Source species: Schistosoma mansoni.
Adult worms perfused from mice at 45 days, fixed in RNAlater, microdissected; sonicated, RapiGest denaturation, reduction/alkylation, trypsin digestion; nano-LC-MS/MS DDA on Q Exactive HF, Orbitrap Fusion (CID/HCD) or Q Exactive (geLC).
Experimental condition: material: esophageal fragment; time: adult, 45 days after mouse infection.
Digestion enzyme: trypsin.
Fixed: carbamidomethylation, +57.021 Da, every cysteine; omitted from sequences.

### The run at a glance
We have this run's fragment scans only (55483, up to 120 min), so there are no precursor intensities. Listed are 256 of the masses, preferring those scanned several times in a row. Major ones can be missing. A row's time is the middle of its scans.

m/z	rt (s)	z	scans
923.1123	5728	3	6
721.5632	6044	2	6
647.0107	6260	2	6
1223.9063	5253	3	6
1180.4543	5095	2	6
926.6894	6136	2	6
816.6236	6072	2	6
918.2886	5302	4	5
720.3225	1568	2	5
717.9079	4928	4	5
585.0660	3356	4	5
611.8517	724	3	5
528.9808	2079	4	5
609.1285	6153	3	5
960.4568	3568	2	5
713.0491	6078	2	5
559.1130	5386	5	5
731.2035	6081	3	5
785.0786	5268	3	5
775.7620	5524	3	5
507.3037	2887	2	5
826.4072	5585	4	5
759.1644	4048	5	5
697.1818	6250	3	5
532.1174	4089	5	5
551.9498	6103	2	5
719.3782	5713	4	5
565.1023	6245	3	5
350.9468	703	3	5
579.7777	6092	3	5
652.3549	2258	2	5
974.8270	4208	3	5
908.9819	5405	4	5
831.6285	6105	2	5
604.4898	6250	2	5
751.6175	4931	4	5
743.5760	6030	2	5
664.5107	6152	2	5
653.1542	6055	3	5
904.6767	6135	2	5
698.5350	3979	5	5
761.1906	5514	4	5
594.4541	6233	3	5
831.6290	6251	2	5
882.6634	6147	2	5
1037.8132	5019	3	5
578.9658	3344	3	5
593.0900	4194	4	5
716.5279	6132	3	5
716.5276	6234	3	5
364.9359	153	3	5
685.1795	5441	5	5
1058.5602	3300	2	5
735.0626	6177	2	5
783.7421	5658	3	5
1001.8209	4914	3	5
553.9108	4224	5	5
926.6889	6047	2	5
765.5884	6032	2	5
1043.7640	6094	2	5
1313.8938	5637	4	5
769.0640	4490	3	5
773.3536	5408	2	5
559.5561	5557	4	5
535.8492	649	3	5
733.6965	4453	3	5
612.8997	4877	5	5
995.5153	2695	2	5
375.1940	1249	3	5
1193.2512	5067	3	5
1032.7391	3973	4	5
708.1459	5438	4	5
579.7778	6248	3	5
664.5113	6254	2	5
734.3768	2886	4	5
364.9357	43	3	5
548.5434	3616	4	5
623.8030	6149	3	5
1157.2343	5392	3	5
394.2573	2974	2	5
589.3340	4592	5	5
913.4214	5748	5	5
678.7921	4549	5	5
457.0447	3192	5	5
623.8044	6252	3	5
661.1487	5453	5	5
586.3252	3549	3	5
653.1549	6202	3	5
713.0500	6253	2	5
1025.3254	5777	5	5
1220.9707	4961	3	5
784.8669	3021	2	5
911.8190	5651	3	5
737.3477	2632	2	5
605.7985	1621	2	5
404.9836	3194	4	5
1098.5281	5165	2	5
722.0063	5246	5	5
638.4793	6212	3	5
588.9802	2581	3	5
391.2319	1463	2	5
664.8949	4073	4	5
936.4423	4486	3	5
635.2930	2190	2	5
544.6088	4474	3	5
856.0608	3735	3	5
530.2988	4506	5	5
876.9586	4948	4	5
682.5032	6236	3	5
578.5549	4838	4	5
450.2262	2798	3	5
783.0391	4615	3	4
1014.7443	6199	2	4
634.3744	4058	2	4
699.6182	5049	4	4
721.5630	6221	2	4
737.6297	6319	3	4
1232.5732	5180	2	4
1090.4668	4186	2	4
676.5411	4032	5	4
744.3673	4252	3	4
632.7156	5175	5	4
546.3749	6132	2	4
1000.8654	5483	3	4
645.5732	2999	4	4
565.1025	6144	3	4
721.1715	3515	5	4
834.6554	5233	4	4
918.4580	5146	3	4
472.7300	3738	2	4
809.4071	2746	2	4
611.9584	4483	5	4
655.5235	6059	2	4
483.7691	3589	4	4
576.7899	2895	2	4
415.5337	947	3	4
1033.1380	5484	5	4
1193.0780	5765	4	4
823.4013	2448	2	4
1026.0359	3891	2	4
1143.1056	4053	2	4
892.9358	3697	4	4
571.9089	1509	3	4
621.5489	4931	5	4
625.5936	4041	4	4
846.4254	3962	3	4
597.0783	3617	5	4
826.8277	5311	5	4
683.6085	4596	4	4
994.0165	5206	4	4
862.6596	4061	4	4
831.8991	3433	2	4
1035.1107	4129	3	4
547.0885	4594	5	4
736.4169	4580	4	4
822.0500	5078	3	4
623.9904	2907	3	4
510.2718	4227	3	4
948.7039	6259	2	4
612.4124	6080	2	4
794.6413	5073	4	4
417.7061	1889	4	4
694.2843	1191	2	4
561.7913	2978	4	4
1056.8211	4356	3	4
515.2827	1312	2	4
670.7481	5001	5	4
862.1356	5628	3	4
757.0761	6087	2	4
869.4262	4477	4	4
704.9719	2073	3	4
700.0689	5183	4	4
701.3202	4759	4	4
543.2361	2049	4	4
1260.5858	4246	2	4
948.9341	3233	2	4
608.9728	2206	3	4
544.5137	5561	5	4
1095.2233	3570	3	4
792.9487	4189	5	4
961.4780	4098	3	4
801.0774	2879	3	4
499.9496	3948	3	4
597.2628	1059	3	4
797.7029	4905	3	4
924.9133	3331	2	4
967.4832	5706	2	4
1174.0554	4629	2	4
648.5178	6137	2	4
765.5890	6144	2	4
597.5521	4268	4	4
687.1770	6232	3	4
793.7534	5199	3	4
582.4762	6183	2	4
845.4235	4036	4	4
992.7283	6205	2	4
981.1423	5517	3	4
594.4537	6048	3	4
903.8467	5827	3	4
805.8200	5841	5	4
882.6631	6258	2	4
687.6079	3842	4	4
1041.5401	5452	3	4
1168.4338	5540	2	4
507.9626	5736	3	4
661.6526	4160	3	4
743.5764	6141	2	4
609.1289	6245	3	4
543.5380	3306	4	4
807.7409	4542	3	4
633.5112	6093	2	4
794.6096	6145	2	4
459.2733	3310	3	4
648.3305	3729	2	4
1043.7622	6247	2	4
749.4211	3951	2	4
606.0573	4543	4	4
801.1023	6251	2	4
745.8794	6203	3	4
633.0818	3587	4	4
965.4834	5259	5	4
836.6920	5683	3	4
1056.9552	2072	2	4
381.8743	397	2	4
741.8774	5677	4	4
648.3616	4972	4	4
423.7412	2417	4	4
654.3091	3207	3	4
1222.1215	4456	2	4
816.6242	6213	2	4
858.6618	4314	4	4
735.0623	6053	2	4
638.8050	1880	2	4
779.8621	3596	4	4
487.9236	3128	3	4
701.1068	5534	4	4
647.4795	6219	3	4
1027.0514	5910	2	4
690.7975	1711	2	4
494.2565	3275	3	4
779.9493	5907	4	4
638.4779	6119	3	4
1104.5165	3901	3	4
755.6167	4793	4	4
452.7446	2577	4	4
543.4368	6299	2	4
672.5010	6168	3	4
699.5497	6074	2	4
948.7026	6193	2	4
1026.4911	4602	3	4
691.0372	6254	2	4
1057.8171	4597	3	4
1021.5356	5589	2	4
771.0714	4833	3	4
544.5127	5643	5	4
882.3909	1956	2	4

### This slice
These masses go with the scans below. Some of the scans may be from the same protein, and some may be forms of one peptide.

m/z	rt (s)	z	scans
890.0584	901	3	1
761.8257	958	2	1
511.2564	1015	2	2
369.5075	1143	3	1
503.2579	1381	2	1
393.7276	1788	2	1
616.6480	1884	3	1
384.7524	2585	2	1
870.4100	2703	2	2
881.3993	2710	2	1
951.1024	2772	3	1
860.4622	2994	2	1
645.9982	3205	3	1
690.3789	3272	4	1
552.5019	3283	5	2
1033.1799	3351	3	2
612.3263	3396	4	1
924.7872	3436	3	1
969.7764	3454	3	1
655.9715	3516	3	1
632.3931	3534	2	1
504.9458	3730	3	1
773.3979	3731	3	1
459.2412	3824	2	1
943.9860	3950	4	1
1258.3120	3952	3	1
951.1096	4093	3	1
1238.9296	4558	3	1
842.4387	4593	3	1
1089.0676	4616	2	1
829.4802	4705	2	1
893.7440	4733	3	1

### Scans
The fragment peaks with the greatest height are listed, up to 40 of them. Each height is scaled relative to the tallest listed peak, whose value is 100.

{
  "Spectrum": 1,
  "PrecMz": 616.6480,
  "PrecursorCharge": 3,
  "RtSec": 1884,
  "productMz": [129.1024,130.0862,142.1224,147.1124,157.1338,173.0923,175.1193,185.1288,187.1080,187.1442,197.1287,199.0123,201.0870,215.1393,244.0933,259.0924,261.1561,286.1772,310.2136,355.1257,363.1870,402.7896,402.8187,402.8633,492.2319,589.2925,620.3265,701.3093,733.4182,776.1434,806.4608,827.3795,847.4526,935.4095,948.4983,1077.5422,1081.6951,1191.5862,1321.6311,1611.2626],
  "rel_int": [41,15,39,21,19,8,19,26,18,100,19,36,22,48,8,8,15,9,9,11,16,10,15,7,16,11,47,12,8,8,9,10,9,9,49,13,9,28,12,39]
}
Labelled peaks: y1 at 147.1124 | y3 at 363.1870 | y4 at 492.2319 | y5 at 620.3265 | y6 at 733.4182 | y7 at 847.4526 | y8 at 948.4983 | y9 at 1077.5422 | y10 at 1191.5862 | b2 at 215.1393 | y1-H2O at 129.1024 | y1-NH3 at 130.0862 | y3-H2O^2 at 173.0923 | b2-H2O at 197.1287 | b3-H2O at 310.2136 | a2 at 187.1442 | internal-IA-CO at 157.1338 | internal-IA at 185.1288 | internal-AE at 201.0870 | internal-EN at 244.0933 | internal-EE at 259.0924 | internal-TIA at 286.1772
Shortlist:
* ITIAEENETNIKESEK	near certain

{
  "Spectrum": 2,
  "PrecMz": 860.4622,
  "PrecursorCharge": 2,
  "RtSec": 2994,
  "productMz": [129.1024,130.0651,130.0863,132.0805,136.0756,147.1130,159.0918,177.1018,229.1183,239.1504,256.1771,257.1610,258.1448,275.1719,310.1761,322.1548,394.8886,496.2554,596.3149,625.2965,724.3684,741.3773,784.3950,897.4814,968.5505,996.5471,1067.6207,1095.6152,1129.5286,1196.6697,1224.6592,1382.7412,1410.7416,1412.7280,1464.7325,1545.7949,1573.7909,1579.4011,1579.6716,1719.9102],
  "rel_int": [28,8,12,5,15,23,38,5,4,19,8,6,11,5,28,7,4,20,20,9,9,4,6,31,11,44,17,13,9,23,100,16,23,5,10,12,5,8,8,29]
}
Labelled peaks: y1 at 147.1130 | y2 at 310.1761 | y3 at 496.2554 | y4 at 625.2965 | y5 at 724.3684 | y13 at 1464.7325 | b2 at 256.1771 | b6 at 596.3149 | b8 at 784.3950 | b9 at 897.4814 | b10 at 996.5471 | b11 at 1095.6152 | b12 at 1224.6592 | b13 at 1410.7416 | b14 at 1573.7909 | y1-H2O at 129.1024 | y1-NH3 at 130.0863 | b2-NH3 at 239.1504 | a10 at 968.5505 | a11 at 1067.6207 | a12 at 1196.6697 | a13 at 1382.7412 | prec at 1719.9102 | internal-VE at 229.1183 | Y immonium at 136.0756 | W immonium at 159.0918
Shortlist:
* VRPAGDSTLVVEWYK	very likely

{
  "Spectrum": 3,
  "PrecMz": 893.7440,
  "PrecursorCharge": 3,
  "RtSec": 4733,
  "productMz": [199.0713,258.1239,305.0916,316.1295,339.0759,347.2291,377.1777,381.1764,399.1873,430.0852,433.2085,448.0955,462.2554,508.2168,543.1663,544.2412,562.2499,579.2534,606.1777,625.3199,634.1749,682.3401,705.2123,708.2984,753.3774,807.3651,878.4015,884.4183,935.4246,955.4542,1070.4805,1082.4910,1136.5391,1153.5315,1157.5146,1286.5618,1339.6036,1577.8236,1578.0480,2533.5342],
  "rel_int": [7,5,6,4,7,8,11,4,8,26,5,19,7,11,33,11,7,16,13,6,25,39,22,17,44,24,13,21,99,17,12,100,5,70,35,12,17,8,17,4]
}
Labelled peaks: y3 at 347.2291 | y4 at 462.2554 | y5 at 625.3199 | y6 at 682.3401 | y7 at 753.3774 | y8 at 884.4183 | y9 at 955.4542 | y10 at 1070.4805 | y11 at 1157.5146 | y12 at 1286.5618 | b10 at 1136.5391 | b2-H2O at 199.0713 | b4-H2O at 399.1873 | b5-H2O at 562.2499
Shortlist:
* ESISYLQSLDAWESDAMAGYDTVK	very likely

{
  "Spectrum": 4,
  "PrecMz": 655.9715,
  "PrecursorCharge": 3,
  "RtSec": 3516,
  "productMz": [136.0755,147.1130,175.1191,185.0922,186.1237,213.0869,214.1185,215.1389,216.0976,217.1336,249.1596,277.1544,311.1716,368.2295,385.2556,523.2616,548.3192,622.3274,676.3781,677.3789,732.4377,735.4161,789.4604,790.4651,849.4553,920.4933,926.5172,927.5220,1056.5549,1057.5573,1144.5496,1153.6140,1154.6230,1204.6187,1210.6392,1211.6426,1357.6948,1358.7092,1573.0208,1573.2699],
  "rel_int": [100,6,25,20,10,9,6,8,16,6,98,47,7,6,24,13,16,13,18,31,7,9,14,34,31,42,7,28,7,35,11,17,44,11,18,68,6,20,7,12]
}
Labelled peaks: y1 at 175.1191 | y4 at 523.2616 | y5 at 622.3274 | y6 at 735.4161 | y7 at 849.4553 | y8 at 920.4933 | y9 at 1057.5573 | y10 at 1204.6187 | b2 at 213.0869 | a2 at 185.0922
Shortlist:
* DPFQNCFHANLVNSFR	near certain

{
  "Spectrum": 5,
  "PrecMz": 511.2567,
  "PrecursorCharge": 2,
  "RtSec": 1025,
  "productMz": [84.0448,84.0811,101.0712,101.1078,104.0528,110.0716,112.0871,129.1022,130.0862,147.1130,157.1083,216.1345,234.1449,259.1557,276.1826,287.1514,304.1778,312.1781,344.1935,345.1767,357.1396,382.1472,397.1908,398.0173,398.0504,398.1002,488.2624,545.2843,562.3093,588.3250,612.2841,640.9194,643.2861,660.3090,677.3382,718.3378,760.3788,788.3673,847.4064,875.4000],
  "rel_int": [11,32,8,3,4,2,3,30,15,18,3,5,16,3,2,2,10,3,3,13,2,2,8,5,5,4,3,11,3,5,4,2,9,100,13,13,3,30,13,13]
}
Labelled peaks: y1 at 147.1130 | y2 at 234.1449 | y7 at 718.3378 | b2 at 304.1778 | b4 at 488.2624 | b5 at 545.2843 | b6 at 660.3090 | b7 at 788.3673 | b8 at 875.4000 | y1-H2O at 129.1022 | y1-NH3 at 130.0862 | y2-H2O at 216.1345 | y3-H2O at 344.1935 | y3-NH3 at 345.1767 | b2-NH3 at 287.1514 | b6-NH3 at 643.2861 | a2 at 276.1826 | a7 at 760.3788 | a8 at 847.4064 | internal-PSGD at 357.1396 | Q-NH3 immonium at 84.0448 | K-NH3 immonium at 84.0811 | Q immonium at 101.0712 | K immonium at 101.1078 | R-NH3 immonium at 112.0871
Shortlist:
* RFPSGDQSK	near certain

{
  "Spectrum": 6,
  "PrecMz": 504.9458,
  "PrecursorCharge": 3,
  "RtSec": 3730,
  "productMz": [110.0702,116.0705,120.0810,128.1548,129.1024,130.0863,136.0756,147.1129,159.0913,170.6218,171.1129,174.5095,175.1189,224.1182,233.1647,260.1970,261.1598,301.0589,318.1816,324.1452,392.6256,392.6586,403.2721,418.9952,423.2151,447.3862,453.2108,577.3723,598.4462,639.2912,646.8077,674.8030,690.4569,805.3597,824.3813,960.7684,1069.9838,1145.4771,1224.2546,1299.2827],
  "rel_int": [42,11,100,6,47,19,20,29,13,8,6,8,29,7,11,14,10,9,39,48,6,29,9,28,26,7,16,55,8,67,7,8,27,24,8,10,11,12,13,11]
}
Labelled peaks: y1 at 147.1129 | y2 at 260.1970 | y5 at 577.3723 | y6 at 690.4569 | b2 at 324.1452 | b3 at 423.2151 | b5 at 639.2912 | y1-H2O at 129.1024 | y1-NH3 at 130.0863 | b7-H2O at 805.3597 | internal-LG at 171.1129 | internal-LF-CO at 233.1647 | internal-LF at 261.1598 | internal-GLF at 318.1816 | internal-HVTD at 453.2108 | H immonium at 110.0702 | F immonium at 120.0810 | W immonium at 159.0913
Shortlist:
* WHVTDPSLGLFIK	near certain

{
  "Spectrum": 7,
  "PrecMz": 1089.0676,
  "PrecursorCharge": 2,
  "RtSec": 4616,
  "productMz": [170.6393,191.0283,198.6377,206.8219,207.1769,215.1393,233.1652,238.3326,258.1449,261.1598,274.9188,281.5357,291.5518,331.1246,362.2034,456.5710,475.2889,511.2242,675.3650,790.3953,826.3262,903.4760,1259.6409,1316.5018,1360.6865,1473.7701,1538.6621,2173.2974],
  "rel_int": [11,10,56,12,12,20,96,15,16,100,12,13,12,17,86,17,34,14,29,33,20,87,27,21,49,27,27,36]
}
Labelled peaks: y3 at 362.2034 | y6 at 675.3650 | y7 at 790.3953 | y8 at 903.4760 | y11 at 1259.6409 | y12 at 1360.6865 | y13 at 1473.7701 | b2 at 261.1598 | b4 at 475.2889 | y2-NH3 at 258.1449 | a2 at 233.1652 | internal-IT at 215.1393 | internal-TND at 331.1246
Shortlist:
* IFITNDLTEQVLDEAISQK	near certain

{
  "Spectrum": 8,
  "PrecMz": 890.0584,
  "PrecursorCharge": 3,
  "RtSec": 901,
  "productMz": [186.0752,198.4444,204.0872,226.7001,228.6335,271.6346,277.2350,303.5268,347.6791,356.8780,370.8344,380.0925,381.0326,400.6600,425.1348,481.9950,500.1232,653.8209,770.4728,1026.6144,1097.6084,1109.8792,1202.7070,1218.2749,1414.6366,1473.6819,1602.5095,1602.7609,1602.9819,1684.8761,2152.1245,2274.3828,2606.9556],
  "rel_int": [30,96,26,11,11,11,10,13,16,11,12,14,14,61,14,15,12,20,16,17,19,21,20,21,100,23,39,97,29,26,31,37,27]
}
Labelled peaks: no ion series assigned
Shortlist: no reliable match

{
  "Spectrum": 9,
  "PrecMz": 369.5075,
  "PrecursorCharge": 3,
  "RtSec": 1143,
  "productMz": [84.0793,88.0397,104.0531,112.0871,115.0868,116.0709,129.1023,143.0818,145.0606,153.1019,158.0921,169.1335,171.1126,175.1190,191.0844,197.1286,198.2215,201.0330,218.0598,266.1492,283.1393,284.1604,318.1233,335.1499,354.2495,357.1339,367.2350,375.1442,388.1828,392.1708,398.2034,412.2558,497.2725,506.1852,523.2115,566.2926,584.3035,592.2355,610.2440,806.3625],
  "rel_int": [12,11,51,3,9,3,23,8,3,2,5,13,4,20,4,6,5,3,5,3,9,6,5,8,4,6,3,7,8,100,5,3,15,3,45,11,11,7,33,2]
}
Labelled peaks: y1 at 175.1190 | y2 at 335.1499 | y3 at 392.1708 | y4 at 523.2115 | y5 at 610.2440 | y7 at 806.3625 | b4 at 398.2034 | b5 at 497.2725 | b6 at 584.3035 | y1-NH3 at 158.0921 | y2-NH3 at 318.1233 | y3-NH3 at 375.1442 | y4-NH3 at 506.1852 | y5-H2O at 592.2355 | b3-H2O at 283.1393 | b6-H2O at 566.2926 | a1 at 88.0397 | a2 at 145.0606 | internal-PV-CO at 169.1335 | internal-PV at 197.1286 | internal-GC at 218.0598 | internal-PVS-H2O at 266.1492 | internal-PVS at 284.1604 | internal-KPVS at 412.2558 | M immonium at 104.0531 | R-NH3 immonium at 112.0871
Shortlist:
* DGKPVSMGCR	near certain

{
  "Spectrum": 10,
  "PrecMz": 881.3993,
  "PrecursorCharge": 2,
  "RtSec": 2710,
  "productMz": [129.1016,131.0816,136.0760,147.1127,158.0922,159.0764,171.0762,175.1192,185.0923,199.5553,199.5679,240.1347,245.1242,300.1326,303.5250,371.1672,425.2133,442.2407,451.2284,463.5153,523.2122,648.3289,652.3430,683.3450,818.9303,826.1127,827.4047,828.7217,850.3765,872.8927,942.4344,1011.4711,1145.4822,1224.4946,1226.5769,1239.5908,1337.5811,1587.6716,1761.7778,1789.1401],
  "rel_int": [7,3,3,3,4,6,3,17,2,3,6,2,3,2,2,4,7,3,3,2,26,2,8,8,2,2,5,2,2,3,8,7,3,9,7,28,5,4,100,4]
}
Labelled peaks: y1 at 175.1192 | y3 at 425.2133 | y5 at 652.3430 | y8 at 1011.4711 | y10 at 1239.5908 | b2 at 159.0764 | b6 at 523.2122 | b12 at 1224.4946 | b13 at 1337.5811 | b15 at 1587.6716 | y1-NH3 at 158.0922 | y2-NH3 at 245.1242 | a2 at 131.0816 | prec-NH3^2 at 872.8927 | prec at 1761.7778 | Y immonium at 136.0760
Shortlist:
* SAAGVDVEETENLYSR with a sodium ion in place of a proton (+21.982 Da); the site is not settled	toss-up

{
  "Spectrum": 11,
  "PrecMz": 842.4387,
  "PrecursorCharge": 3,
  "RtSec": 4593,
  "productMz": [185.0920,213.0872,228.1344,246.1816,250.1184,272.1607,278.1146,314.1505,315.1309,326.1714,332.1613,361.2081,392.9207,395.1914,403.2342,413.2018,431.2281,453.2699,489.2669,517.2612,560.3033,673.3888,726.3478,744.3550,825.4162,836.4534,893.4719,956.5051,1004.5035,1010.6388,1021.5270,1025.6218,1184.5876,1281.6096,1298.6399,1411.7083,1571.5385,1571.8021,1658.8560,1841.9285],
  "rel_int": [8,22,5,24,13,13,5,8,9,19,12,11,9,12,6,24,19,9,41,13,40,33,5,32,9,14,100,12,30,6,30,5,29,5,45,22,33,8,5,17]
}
Labelled peaks: y2 at 246.1816 | y3 at 361.2081 | y5 at 489.2669 | y6 at 560.3033 | y7 at 673.3888 | y8 at 836.4534 | y9 at 893.4719 | y10 at 1021.5270 | y11 at 1184.5876 | y12 at 1298.6399 | y13 at 1411.7083 | y17 at 1841.9285 | b3 at 272.1607 | y10-NH3 at 1004.5035 | y12-NH3 at 1281.6096 | internal-SP at 185.0920 | internal-PD at 213.0872 | internal-IN at 228.1344 | internal-NY-CO at 250.1184 | internal-NY at 278.1146 | internal-PSF-H2O at 314.1505 | internal-AGAD at 315.1309 | internal-IPD at 326.1714 | internal-PSF at 332.1613 | internal-PDLS at 413.2018 | internal-PSFV at 431.2281
Shortlist:
* SAIPDLSPSFVINYQGYLAGADVK	near certain

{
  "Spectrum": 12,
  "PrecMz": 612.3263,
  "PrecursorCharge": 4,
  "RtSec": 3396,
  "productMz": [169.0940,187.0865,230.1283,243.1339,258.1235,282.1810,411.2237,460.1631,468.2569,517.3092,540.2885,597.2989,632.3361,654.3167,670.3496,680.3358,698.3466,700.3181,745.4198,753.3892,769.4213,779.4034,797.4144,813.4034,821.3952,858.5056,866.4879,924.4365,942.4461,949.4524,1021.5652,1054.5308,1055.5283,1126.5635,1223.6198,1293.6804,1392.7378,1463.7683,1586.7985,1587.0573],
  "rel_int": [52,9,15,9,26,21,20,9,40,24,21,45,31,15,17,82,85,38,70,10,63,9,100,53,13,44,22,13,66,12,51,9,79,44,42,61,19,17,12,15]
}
Labelled peaks: y4 at 517.3092 | y5 at 632.3361 | y6 at 745.4198 | y7 at 858.5056 | y8 at 1021.5652 | y11 at 1293.6804 | y12 at 1392.7378 | b4 at 468.2569 | b5 at 597.2989 | b6 at 698.3466 | b7 at 797.4144 | b9 at 1054.5308 | b6-H2O at 680.3358 | b7-H2O at 779.4034 | a6 at 670.3496 | a7 at 769.4213 | internal-WA-CO at 230.1283 | internal-WA at 258.1235
Shortlist:
* RVPDETVWAVGSQYILDNQKK	near certain

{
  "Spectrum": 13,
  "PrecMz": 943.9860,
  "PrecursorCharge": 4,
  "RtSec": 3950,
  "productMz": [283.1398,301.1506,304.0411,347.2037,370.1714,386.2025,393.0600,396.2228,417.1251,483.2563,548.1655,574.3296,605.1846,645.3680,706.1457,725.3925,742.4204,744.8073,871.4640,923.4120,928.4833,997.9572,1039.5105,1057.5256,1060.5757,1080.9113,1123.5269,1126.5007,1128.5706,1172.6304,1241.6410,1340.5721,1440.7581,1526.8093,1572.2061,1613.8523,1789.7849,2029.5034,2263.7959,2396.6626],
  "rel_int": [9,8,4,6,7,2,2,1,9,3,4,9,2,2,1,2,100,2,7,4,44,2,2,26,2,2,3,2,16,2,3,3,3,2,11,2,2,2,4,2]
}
Labelled peaks: y3 at 347.2037 | y5 at 574.3296 | y6 at 645.3680 | y7 at 742.4204 | y8 at 871.4640 | y9 at 928.4833 | y10 at 1057.5256 | y11 at 1128.5706 | y12 at 1241.6410 | b3 at 301.1506 | y7-NH3 at 725.3925 | y10-H2O at 1039.5105 | b3-H2O at 283.1398 | b4-H2O at 370.1714 | b5-H2O at 483.2563 | internal-PANI at 396.2228
Shortlist:
* NSVSIDGIDSSGPPQFVVHPVGQLTIAEGEPANITAR	very likely

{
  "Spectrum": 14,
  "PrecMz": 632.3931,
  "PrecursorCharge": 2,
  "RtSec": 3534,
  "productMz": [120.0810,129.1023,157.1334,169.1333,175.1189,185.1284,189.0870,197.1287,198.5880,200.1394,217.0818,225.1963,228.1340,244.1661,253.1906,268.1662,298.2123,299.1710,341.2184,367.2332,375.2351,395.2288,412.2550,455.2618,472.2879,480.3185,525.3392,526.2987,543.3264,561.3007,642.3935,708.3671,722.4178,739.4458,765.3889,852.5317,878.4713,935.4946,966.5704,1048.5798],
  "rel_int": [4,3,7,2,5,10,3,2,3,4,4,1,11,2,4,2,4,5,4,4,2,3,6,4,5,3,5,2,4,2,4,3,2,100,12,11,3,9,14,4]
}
Labelled peaks: y1 at 175.1189 | y3 at 375.2351 | y4 at 472.2879 | y5 at 543.3264 | y6 at 642.3935 | y7 at 739.4458 | y8 at 852.5317 | y9 at 966.5704 | b2 at 185.1284 | b3 at 298.2123 | b4 at 412.2550 | b5 at 525.3392 | y4-NH3 at 455.2618 | y5-NH3 at 526.2987 | y7-NH3 at 722.4178 | b4-NH3 at 395.2288 | a2 at 157.1334 | internal-PV-CO at 169.1333 | internal-PV at 197.1287 | internal-LN-CO at 200.1394 | internal-LN at 228.1340 | internal-PVA at 268.1662 | internal-LLN at 341.2184 | internal-VAPV at 367.2332
Shortlist:
* ALLNLPVAPVTR	near certain
Probable second peptide in the scan: SELGLGFADSLR (2+), giving b2 at 217.0818 | y5 at 561.3007 | y6 at 708.3671 | y7 at 765.3889 | y8 at 878.4713 | y9 at 935.4946 | y10 at 1048.5798

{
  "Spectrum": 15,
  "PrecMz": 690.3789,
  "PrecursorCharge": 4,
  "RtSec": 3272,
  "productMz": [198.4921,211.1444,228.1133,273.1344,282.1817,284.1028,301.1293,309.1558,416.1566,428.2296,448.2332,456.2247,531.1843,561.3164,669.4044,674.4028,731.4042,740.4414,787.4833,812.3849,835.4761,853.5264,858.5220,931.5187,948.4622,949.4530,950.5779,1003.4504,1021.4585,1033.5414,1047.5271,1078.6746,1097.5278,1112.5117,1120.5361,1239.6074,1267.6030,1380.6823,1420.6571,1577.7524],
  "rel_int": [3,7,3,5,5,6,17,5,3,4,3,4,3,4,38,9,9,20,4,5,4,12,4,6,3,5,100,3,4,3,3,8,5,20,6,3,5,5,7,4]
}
Labelled peaks: y6 at 669.4044 | y7 at 740.4414 | y8 at 853.5264 | y9 at 950.5779 | y10 at 1078.6746 | b2 at 301.1293 | b3 at 416.1566 | b4 at 531.1843 | b9 at 1112.5117 | b12 at 1420.6571 | a2 at 273.1344 | internal-PL at 211.1444 | internal-PLA at 282.1817 | internal-NPP at 309.1558 | internal-PPNF at 456.2247
Shortlist:
* YHDDIRPTNPPNFLKPLAPQVGLR	very likely

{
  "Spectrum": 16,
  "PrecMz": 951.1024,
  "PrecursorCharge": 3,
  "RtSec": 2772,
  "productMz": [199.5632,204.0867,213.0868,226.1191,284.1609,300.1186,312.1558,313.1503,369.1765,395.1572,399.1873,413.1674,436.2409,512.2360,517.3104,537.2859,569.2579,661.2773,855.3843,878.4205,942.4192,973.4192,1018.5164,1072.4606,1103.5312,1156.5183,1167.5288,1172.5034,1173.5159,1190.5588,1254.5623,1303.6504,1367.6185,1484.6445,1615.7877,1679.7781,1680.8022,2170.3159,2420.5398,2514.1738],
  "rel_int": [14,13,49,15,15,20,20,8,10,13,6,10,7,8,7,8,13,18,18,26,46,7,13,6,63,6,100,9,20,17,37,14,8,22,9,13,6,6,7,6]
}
Labelled peaks: y4 at 436.2409 | y5 at 537.2859 | y8 at 855.3843 | y9 at 942.4192 | y11 at 1167.5288 | y12 at 1254.5623 | y16 at 1679.7781 | b4 at 413.1674 | b5 at 512.2360 | b6 at 569.2579 | b11 at 1172.5034 | b14 at 1484.6445 | y9-CH4SO at 878.4205 | y11-CH4SO at 1103.5312 | y12-CH4SO at 1190.5588 | y13-CH4SO at 1303.6504 | y16-CH4SO at 1615.7877 | b4-H2O at 395.1572 | internal-PD at 213.0868 | internal-PQ at 226.1191 | internal-SPD at 300.1186 | internal-PDV at 312.1558 | internal-PSQ at 313.1503 | internal-PDVG at 369.1765 | internal-SPDV at 399.1873
Shortlist:
* [Acetyl]-ASPDVGMAYHTPSQISPQSGNM[Oxidation]TTSTK	very likely

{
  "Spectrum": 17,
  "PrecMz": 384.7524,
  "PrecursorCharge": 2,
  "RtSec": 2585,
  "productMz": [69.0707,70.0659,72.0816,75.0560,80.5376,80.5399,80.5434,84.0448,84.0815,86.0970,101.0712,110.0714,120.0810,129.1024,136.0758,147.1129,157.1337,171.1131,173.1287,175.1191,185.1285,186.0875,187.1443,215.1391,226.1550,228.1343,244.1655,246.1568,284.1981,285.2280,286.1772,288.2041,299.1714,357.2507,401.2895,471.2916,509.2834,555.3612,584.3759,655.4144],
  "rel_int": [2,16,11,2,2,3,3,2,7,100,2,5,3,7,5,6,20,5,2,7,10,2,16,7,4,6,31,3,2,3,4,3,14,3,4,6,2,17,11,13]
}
Labelled peaks: y1 at 147.1129 | y2 at 244.1655 | y3 at 357.2507 | y4 at 471.2916 | y5 at 584.3759 | y6 at 655.4144 | b2 at 185.1285 | y1-H2O at 129.1024 | y2-H2O at 226.1550 | a2 at 157.1337 | internal-IN at 228.1343 | internal-AIN at 299.1714 | P immonium at 70.0659 | K-NH3 immonium at 84.0815 | L/I immonium at 86.0970
Shortlist:
* LAINLPK	near certain

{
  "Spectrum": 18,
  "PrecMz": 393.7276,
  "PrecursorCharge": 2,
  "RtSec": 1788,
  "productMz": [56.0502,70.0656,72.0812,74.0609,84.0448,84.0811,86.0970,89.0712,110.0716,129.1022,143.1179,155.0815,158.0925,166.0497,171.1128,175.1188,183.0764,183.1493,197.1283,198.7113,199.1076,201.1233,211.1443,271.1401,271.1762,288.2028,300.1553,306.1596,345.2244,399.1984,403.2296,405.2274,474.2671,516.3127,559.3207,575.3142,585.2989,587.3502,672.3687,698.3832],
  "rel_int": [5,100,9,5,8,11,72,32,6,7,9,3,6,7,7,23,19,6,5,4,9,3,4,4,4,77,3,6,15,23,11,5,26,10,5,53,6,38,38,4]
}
Labelled peaks: y1 at 175.1188 | y2 at 288.2028 | y3 at 403.2296 | y4 at 516.3127 | y5 at 587.3502 | b3 at 271.1401 | y1-NH3 at 158.0925 | y2-NH3 at 271.1762 | y6-NH3 at 698.3832 | b2-NH3 at 183.0764 | internal-ALD at 300.1553 | Q-NH3 immonium at 84.0448 | L/I immonium at 86.0970
Shortlist:
* AQALDLR	near certain

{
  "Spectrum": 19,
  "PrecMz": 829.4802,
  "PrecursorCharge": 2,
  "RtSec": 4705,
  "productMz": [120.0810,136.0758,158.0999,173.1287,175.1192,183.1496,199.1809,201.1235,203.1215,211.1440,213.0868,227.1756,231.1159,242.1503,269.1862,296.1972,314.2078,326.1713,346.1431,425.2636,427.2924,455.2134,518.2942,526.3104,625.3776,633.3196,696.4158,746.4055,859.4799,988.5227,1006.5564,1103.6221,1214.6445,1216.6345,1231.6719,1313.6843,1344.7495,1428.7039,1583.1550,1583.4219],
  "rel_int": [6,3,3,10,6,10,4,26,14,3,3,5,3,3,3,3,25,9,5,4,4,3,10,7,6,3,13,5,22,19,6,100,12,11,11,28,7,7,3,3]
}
Labelled peaks: y1 at 175.1192 | y4 at 518.2942 | y5 at 633.3196 | y6 at 746.4055 | y8 at 1006.5564 | y10 at 1231.6719 | y11 at 1344.7495 | b2 at 201.1235 | b3 at 314.2078 | b4 at 427.2924 | y10-NH3 at 1214.6445 | b3-H2O at 296.1972 | a2 at 173.1287 | internal-LL-CO at 199.1809 | internal-LL at 227.1756 | internal-LQ at 242.1503 | F immonium at 120.0810
Shortlist:
* SLLLQPFLLDETIR	near certain

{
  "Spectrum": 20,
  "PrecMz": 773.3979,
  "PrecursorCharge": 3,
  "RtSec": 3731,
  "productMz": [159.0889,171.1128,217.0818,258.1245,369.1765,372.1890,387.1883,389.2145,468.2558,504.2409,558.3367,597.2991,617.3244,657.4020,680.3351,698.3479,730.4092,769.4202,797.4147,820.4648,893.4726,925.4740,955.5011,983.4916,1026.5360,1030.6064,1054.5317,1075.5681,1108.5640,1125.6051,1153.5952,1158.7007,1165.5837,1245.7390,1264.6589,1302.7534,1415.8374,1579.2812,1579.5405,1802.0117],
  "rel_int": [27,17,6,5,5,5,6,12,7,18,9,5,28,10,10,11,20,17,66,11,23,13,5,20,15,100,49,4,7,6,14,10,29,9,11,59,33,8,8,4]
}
Relative to scan 12, the neutral mass is about 128.10 Da lighter. Recurring here: that scan's b4, b5, b6, b7 and b9. Moved by the same mass: that scan's y4 to 389.2145 (y3 here), y5 to 504.2409 (y4 here), y6 to 617.3244 (y5 here), y7 to 730.4092 (y6 here), y8 to 893.4726 (y7 here).
Labelled peaks: y3 at 389.2145 | y4 at 504.2409 | y5 at 617.3244 | y6 at 730.4092 | y7 at 893.4726 | y9 at 1108.5640 | y10 at 1165.5837 | y11 at 1264.6589 | b4 at 468.2558 | b5 at 597.2991 | b6 at 698.3479 | b7 at 797.4147 | b8 at 983.4916 | b9 at 1054.5317 | b10 at 1153.5952 | y3-NH3 at 372.1890 | b6-H2O at 680.3351 | a7 at 769.4202 | a8 at 955.5011 | a9 at 1026.5360 | a10 at 1125.6051 | internal-AV at 171.1128 | internal-WA at 258.1245 | W immonium at 159.0889
Shortlist:
* RVPDETVWAVGSQYILDNQK	near certain

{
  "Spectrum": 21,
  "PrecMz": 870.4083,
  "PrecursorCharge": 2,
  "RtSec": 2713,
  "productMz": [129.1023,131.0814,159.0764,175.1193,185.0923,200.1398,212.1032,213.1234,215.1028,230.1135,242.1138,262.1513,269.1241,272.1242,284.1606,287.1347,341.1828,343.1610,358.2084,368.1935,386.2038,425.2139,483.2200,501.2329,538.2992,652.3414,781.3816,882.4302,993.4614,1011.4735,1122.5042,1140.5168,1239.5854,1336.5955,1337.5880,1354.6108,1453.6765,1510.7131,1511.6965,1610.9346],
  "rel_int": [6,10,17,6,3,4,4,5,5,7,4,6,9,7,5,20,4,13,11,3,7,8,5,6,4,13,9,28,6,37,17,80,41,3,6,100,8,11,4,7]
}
Labelled peaks: y1 at 175.1193 | y2 at 262.1513 | y3 at 425.2139 | y4 at 538.2992 | y5 at 652.3414 | y6 at 781.3816 | y7 at 882.4302 | y8 at 1011.4735 | y9 at 1140.5168 | y10 at 1239.5854 | y11 at 1354.6108 | y12 at 1453.6765 | y13 at 1510.7131 | b2 at 159.0764 | b3 at 230.1135 | b4 at 287.1347 | b5 at 386.2038 | b6 at 501.2329 | y8-H2O at 993.4614 | y9-H2O at 1122.5042 | y11-H2O at 1336.5955 | y11-NH3 at 1337.5880 | b3-H2O at 212.1032 | b4-H2O at 269.1241 | b5-H2O at 368.1935 | b6-H2O at 483.2200 | a2 at 131.0814 | a5 at 358.2084 | internal-VD at 215.1028 | internal-GVD at 272.1242 | internal-AGVD at 343.1610
Shortlist:
* SAAGVDVEETENLYSR	near certain

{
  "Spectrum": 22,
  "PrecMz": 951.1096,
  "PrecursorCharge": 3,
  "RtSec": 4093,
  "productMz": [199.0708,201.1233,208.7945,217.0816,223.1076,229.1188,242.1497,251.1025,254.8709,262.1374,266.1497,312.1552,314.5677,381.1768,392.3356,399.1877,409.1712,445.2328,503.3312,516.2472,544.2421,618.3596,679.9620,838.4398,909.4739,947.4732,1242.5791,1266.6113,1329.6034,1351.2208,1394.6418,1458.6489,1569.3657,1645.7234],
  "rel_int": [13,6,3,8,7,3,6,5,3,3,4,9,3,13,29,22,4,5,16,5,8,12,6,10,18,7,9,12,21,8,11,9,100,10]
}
Relative to scan 3, this peptide measures about 172.10 Da heavier. Moved by the same mass: that scan's y10 to 1242.5791 (y11 here), y11 to 1329.6034 (y12 here), y12 to 1458.6489 (y13 here).
Labelled peaks: y4 at 503.3312 | y5 at 618.3596 | y7 at 838.4398 | y8 at 909.4739 | y11 at 1242.5791 | y12 at 1329.6034 | y13 at 1458.6489 | b2 at 217.0816 | b2-H2O at 199.0708 | b3-H2O at 312.1552 | b4-H2O at 399.1877
Shortlist:
* ESISYLQSLDAWESDAM[Oxidation]AGYDTVKR	very likely

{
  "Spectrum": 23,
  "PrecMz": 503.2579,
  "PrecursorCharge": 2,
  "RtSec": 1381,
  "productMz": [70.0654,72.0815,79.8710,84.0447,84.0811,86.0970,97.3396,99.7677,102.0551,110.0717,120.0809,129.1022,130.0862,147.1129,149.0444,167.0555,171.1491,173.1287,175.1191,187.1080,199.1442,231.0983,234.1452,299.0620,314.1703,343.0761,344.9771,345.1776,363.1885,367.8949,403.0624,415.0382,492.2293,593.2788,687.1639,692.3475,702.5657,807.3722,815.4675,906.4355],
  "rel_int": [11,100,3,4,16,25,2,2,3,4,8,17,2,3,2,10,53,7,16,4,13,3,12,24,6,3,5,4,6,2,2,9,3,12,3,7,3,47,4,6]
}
Labelled peaks: y1 at 147.1129 | y2 at 234.1452 | y3 at 363.1885 | y4 at 492.2293 | y5 at 593.2788 | y6 at 692.3475 | y7 at 807.3722 | y8 at 906.4355 | b2 at 199.1442 | b3 at 314.1703 | y1-H2O at 129.1022 | y1-NH3 at 130.0862 | y3-H2O at 345.1776 | a2 at 171.1491 | internal-TE at 231.0983 | V immonium at 72.0815 | E-H2O immonium at 84.0447 | K-NH3 immonium at 84.0811 | E immonium at 102.0551
Shortlist:
* VVDVTEESK	near certain

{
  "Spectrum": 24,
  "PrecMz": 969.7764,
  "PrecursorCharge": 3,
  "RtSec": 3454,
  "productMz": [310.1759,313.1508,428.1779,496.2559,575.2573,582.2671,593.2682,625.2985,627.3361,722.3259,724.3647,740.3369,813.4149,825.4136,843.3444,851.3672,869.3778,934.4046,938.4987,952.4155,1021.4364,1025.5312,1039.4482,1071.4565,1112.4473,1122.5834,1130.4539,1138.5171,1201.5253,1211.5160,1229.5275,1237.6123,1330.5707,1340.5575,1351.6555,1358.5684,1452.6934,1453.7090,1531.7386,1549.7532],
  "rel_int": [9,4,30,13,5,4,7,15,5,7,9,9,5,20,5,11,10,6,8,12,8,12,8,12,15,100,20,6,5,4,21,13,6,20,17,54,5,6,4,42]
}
Labelled peaks: y2 at 310.1759 | y3 at 496.2559 | y4 at 625.2985 | y4^2 at 313.1508 | y5 at 724.3647 | y6 at 825.4136 | y7 at 938.4987 | y8 at 1025.5312 | y9 at 1122.5834 | y10 at 1237.6123 | y11 at 1351.6555 | y12 at 1452.6934 | y13 at 1549.7532 | b6 at 593.2682 | b7 at 740.3369 | b8 at 869.3778 | b10 at 1130.4539 | b11 at 1229.5275 | b12 at 1358.5684 | y13-H2O at 1531.7386 | b6-H2O at 575.2573 | b7-H2O at 722.3259 | b8-H2O at 851.3672 | b9-H2O at 952.4155 | b10-H2O at 1112.4473 | b11-H2O at 1211.5160 | b12-H2O at 1340.5575 | a11 at 1201.5253 | a12 at 1330.5707 | internal-PTND at 428.1779 | internal-PAHFE at 582.2671 | internal-PSLTVE at 627.3361 | y12 iso1 at 1453.7090
Shortlist:
* ESAPAHFETCVEPTNDPSLTVEWYK	near certain

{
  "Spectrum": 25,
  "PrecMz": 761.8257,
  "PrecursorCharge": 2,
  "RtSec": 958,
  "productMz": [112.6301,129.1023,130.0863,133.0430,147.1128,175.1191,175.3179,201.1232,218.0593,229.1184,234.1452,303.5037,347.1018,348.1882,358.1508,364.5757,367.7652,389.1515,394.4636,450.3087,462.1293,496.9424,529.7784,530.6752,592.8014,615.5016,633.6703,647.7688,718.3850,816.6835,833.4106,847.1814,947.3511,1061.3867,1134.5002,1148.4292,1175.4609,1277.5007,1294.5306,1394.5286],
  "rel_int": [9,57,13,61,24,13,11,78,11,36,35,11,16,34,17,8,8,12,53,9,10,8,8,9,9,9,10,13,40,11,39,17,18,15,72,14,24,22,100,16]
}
Labelled peaks: y1 at 147.1128 | y2 at 234.1452 | y3 at 348.1882 | y6 at 718.3850 | y7 at 833.4106 | y10 at 1134.5002 | y11 at 1294.5306 | y11^2 at 647.7688 | b2 at 229.1184 | b3 at 389.1515 | b10 at 1175.4609 | y1-H2O at 129.1023 | y1-NH3 at 130.0863 | y11-NH3 at 1277.5007 | a2 at 201.1232 | internal-CG at 218.0593 | internal-ECG at 347.1018 | internal-CGED at 462.1293 | C(cam) immonium at 133.0430
Shortlist:
* VECGEDDRVDNSK	near certain

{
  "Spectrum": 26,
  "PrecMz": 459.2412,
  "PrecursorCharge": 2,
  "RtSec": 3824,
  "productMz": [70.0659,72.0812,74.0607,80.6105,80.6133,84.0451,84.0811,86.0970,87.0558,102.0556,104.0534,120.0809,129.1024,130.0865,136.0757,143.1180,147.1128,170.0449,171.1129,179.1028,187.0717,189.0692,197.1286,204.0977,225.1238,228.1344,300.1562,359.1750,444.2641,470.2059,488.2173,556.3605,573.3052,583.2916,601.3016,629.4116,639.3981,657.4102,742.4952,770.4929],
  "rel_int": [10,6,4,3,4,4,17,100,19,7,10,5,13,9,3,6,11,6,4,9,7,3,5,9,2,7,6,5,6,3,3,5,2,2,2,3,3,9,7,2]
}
Labelled peaks: y2 at 204.0977 | b2 at 189.0692 | b4 at 359.1750 | b6 at 601.3016 | y2-NH3 at 187.0717 | y3-NH3 at 300.1562 | b6-H2O at 583.2916 | a6 at 573.3052 | internal-GI-CO at 143.1180 | internal-GI at 171.1129 | internal-LN at 228.1344 | E-H2O immonium at 84.0451 | L/I immonium at 86.0970 | N immonium at 87.0558 | E immonium at 102.0556 | M immonium at 104.0534
Shortlist:
* MGIGLELNA	very likely

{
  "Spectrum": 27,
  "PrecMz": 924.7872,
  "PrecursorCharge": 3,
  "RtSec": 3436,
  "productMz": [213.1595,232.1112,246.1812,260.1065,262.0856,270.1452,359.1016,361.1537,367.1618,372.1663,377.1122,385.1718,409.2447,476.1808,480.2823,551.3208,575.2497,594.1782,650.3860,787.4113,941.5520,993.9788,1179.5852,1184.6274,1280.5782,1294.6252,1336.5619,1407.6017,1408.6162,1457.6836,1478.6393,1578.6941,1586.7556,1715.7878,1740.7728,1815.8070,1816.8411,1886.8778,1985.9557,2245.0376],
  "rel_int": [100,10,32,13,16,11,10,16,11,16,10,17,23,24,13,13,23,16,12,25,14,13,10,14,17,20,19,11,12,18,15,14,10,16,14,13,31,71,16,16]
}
Labelled peaks: y2 at 246.1812 | y3 at 409.2447 | y4 at 480.2823 | y5 at 551.3208 | y6 at 650.3860 | y10 at 1179.5852 | y11 at 1294.6252 | y12 at 1457.6836 | y15 at 1815.8070 | y16 at 1886.8778 | y17 at 1985.9557 | y19 at 2245.0376 | y22^2 at 1280.5782 | b2 at 213.1595 | b7 at 787.4113 | internal-CV-CO at 232.1112 | internal-CV at 260.1065 | internal-TC at 262.0856 | internal-DTC-H2O at 359.1016 | internal-TCV at 361.1537 | internal-DTC at 377.1122 | internal-VDTC at 476.1808
Shortlist:
* IVVDTCVVATEQYDEERDVAAYVK	near certain

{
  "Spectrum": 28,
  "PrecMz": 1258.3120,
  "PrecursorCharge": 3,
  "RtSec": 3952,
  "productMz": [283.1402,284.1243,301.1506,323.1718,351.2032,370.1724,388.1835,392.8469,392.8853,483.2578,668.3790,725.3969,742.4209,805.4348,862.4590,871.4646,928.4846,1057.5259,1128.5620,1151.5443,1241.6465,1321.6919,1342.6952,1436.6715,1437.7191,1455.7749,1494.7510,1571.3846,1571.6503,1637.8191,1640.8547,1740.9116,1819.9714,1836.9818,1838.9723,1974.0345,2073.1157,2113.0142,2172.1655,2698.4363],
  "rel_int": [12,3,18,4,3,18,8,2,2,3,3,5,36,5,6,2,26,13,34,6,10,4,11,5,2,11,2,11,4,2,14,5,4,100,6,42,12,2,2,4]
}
Same neutral mass as scan 13, in a different charge state and at about the same time. Recurring here: that scan's b3, y7, y8, y9, y10, y11 and y12.
Labelled peaks: y7 at 742.4209 | y8 at 871.4646 | y9 at 928.4846 | y10 at 1057.5259 | y11 at 1128.5620 | y12 at 1241.6465 | y13 at 1342.6952 | y14 at 1455.7749 | y16 at 1640.8547 | y18 at 1836.9818 | y19 at 1974.0345 | y20 at 2073.1157 | y21 at 2172.1655 | y26 at 2698.4363 | b3 at 301.1506 | b4 at 388.1835 | y7-NH3 at 725.3969 | y18-NH3 at 1819.9714 | b3-H2O at 283.1402 | b3-NH3 at 284.1243 | b4-H2O at 370.1724 | b5-H2O at 483.2578 | b15-H2O at 1436.6715 | internal-PPQ at 323.1718 | internal-PPQFVV at 668.3790
Shortlist:
* NSVSIDGIDSSGPPQFVVHPVGQLTIAEGEPANITAR	very likely

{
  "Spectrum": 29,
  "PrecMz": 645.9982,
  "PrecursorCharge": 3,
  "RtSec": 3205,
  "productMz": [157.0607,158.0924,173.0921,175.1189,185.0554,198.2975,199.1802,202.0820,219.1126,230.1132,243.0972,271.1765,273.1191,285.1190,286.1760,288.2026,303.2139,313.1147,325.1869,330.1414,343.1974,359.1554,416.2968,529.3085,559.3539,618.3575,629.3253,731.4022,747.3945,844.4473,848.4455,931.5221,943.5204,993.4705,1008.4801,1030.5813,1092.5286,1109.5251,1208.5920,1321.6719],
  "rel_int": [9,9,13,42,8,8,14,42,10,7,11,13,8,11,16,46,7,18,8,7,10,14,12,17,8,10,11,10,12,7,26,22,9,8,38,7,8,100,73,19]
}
Labelled peaks: y1 at 175.1189 | y2 at 303.2139 | y3 at 416.2968 | y5 at 618.3575 | y6 at 747.3945 | y7 at 848.4455 | y8 at 1008.4801 | y9 at 1109.5251 | y10 at 1208.5920 | y11 at 1321.6719 | b2 at 202.0820 | b3 at 273.1191 | b4 at 330.1414 | y1-NH3 at 158.0924 | b2-NH3 at 185.0554 | b4-NH3 at 313.1147 | internal-TA at 173.0921 | internal-ITA at 286.1760 | internal-AGIT at 343.1974
Shortlist:
* SNAGITAIVTCTESDLKR	near certain

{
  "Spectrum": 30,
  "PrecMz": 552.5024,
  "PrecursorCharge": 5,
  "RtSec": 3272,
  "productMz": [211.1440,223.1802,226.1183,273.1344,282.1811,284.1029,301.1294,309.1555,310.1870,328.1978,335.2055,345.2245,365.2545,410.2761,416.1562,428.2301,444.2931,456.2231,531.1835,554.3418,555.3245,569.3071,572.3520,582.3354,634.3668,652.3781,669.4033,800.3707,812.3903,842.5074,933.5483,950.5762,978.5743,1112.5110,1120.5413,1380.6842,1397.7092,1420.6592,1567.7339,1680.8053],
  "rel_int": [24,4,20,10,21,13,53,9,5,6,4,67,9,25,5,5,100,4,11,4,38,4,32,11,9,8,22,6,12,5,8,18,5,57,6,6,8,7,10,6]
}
The same neutral mass as scan 15, at another charge and at about the same time. Recurring here: that scan's b2, b3, b4, b9, b12, y6 and y9.
Labelled peaks: y3 at 345.2245 | y4 at 444.2931 | y5 at 572.3520 | y6 at 669.4033 | y6^2 at 335.2055 | y9 at 950.5762 | b2 at 301.1294 | b3 at 416.1562 | b4 at 531.1835 | b6 at 800.3707 | b9 at 1112.5110 | b12 at 1420.6592 | b13 at 1567.7339 | b14 at 1680.8053 | y3-NH3 at 328.1978 | y5-NH3 at 555.3245 | y6-NH3 at 652.3781 | y9-NH3 at 933.5483 | a2 at 273.1344 | internal-PL at 211.1440 | internal-PQ at 226.1183 | internal-PLA at 282.1811 | internal-NPP at 309.1555 | internal-KPLA at 410.2761 | internal-PPNF at 456.2231 | internal-PPNFL at 569.3071
Shortlist:
* YHDDIRPTNPPNFLKPLAPQVGLR	near certain

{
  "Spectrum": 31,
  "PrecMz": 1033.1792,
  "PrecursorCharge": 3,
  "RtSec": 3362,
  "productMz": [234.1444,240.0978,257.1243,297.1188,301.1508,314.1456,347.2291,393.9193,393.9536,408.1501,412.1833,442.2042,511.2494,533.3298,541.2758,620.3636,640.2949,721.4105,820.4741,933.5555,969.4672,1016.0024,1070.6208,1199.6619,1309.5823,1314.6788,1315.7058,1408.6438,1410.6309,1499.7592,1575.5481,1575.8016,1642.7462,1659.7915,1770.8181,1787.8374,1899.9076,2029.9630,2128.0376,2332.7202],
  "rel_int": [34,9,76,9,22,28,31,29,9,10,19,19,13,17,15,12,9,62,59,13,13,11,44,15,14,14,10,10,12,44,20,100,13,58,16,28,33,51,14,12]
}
Labelled peaks: y2 at 234.1444 | y3 at 347.2291 | y5 at 533.3298 | y6 at 620.3636 | y7 at 721.4105 | y8 at 820.4741 | y9 at 933.5555 | y10 at 1070.6208 | y11 at 1199.6619 | y12 at 1314.6788 | y14 at 1499.7592 | y15 at 1659.7915 | y16 at 1787.8374 | y18 at 2029.9630 | b3 at 257.1243 | b4 at 314.1456 | b5 at 442.2042 | b6 at 541.2758 | b10 at 969.4672 | y15-NH3 at 1642.7462 | y16-NH3 at 1770.8181 | b3-NH3 at 240.0978 | b4-NH3 at 297.1188 | internal-SNV at 301.1508
Shortlist:
* NAAGQVQSNVVELQCNADEHIVTSSVLSK	near certain

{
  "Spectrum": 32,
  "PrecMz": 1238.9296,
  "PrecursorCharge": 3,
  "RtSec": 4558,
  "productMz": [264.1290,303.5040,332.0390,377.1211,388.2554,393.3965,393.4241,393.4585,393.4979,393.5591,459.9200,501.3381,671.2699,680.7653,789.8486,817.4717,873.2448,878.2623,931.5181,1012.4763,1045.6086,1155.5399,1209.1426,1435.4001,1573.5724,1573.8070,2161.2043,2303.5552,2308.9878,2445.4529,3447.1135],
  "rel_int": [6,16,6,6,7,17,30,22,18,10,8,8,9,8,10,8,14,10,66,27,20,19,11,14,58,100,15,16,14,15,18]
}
Labelled peaks: no ion series assigned
Shortlist: unassigned

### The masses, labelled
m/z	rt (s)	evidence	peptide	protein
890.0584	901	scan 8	unassigned	-
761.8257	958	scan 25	VECGEDDRVDNSK	Elongation factor Ts, mitochondrial (G4V8Y1)
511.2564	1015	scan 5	RFPSGDQSK	Kettin/titin-related protein (A0A5K4F288)
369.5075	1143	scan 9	DGKPVSMGCR	Kettin/titin-related protein (A0A5K4F288)
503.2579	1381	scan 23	VVDVTEESK	NIF3-like protein 1 (G4LY02)
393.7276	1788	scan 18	AQALDLR	Kettin/titin-related protein (A0A5K4F288)
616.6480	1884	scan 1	ITIAEENETNIKESEK	Solute carrier family, putative (A0A3Q0KSC3)
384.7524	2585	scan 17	LAINLPK	Solute carrier family, putative (A0A3Q0KSC3)
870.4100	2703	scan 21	SAAGVDVEETENLYSR	Kettin/titin-related protein (A0A5K4F288)
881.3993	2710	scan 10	SAAGVDVEETENLYSR with a sodium ion in place of a proton (+21.982 Da) (unlocalised) (only a guess)	Kettin/titin-related protein (A0A5K4F288), if the peptide is right
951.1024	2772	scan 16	[Acetyl]-ASPDVGMAYHTPSQISPQSGNM[Oxidation]TTSTK	Kettin/titin-related protein (A0A5K4F288)
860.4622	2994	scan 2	VRPAGDSTLVVEWYK	Kettin/titin-related protein (A0A5K4F288)
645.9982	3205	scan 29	SNAGITAIVTCTESDLKR	NIF3-like protein 1 (G4LY02)
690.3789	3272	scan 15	YHDDIRPTNPPNFLKPLAPQVGLR	Kettin/titin-related protein (A0A5K4F288)
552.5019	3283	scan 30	YHDDIRPTNPPNFLKPLAPQVGLR	Kettin/titin-related protein (A0A5K4F288)
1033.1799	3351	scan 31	NAAGQVQSNVVELQCNADEHIVTSSVLSK	Kettin/titin-related protein (A0A5K4F288)
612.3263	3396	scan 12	RVPDETVWAVGSQYILDNQKK	Voltage-dependent anion-selective channel protein 1 (G4VN15)
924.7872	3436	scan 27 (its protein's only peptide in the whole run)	IVVDTCVVATEQYDEERDVAAYVK	Dynein light chain (G4LY04) (rests on one peptide)
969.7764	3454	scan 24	ESAPAHFETCVEPTNDPSLTVEWYK	Kettin/titin-related protein (A0A5K4F288)
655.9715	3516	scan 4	DPFQNCFHANLVNSFR	Voltage-dependent anion-selective channel protein 1 (G4VN15)
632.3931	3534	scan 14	ALLNLPVAPVTR	Solute carrier family, putative (A0A3Q0KSC3)
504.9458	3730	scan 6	WHVTDPSLGLFIK	tRNA selenocysteine-associated protein 1 (G4VNR3)
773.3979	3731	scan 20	RVPDETVWAVGSQYILDNQK	Voltage-dependent anion-selective channel protein 1 (G4VN15)
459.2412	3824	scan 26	MGIGLELNA	Voltage-dependent anion-selective channel protein 1 (G4VN15)
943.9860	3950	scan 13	NSVSIDGIDSSGPPQFVVHPVGQLTIAEGEPANITAR	Kettin/titin-related protein (A0A5K4F288)
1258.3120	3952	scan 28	NSVSIDGIDSSGPPQFVVHPVGQLTIAEGEPANITAR	Kettin/titin-related protein (A0A5K4F288)
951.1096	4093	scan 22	ESISYLQSLDAWESDAM[Oxidation]AGYDTVKR	Kettin/titin-related protein (A0A5K4F288)
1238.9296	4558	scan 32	unassigned	-
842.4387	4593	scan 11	SAIPDLSPSFVINYQGYLAGADVK	Voltage-dependent anion-selective channel protein 1 (G4VN15)
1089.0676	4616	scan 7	IFITNDLTEQVLDEAISQK	NIF3-like protein 1 (G4LY02)
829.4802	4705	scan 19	SLLLQPFLLDETIR	Elongation factor Ts, mitochondrial (G4V8Y1)
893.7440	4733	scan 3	ESISYLQSLDAWESDAMAGYDTVK	Kettin/titin-related protein (A0A5K4F288)

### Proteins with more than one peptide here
- Scans 1, 14 and 17: 3 peptides of Solute carrier family, putative (A0A3Q0KSC3). These scans cover residues 246-257 and 377-399 of its 594 residues.
- Scans 2, 3, 5, 9, 13, 15, 16, 18, 21, 22, 24, 28, 30 and 31: 12 peptides of Kettin/titin-related protein (A0A5K4F288). These scans cover residues 2-28, 383-391, 402-453, 547-605, 636-689, 833-839 and 851-866 of its 1064 residues. Scan 10 may belong here too.
- Scans 4, 11, 12, 20 and 26: 5 peptides of Voltage-dependent anion-selective channel protein 1 (G4VN15). These scans cover residues 102-117, 131-154, 211-231 and 272-280 of its 280 residues.
- Scans 7, 23 and 29: 3 peptides of NIF3-like protein 1 (G4LY02). These scans cover residues 40-58 and 164-190 of its 347 residues.
- Scans 19 and 25: 2 peptides of Elongation factor Ts, mitochondrial (G4V8Y1). These scans cover residues 269-282 and 300-312 of its 314 residues.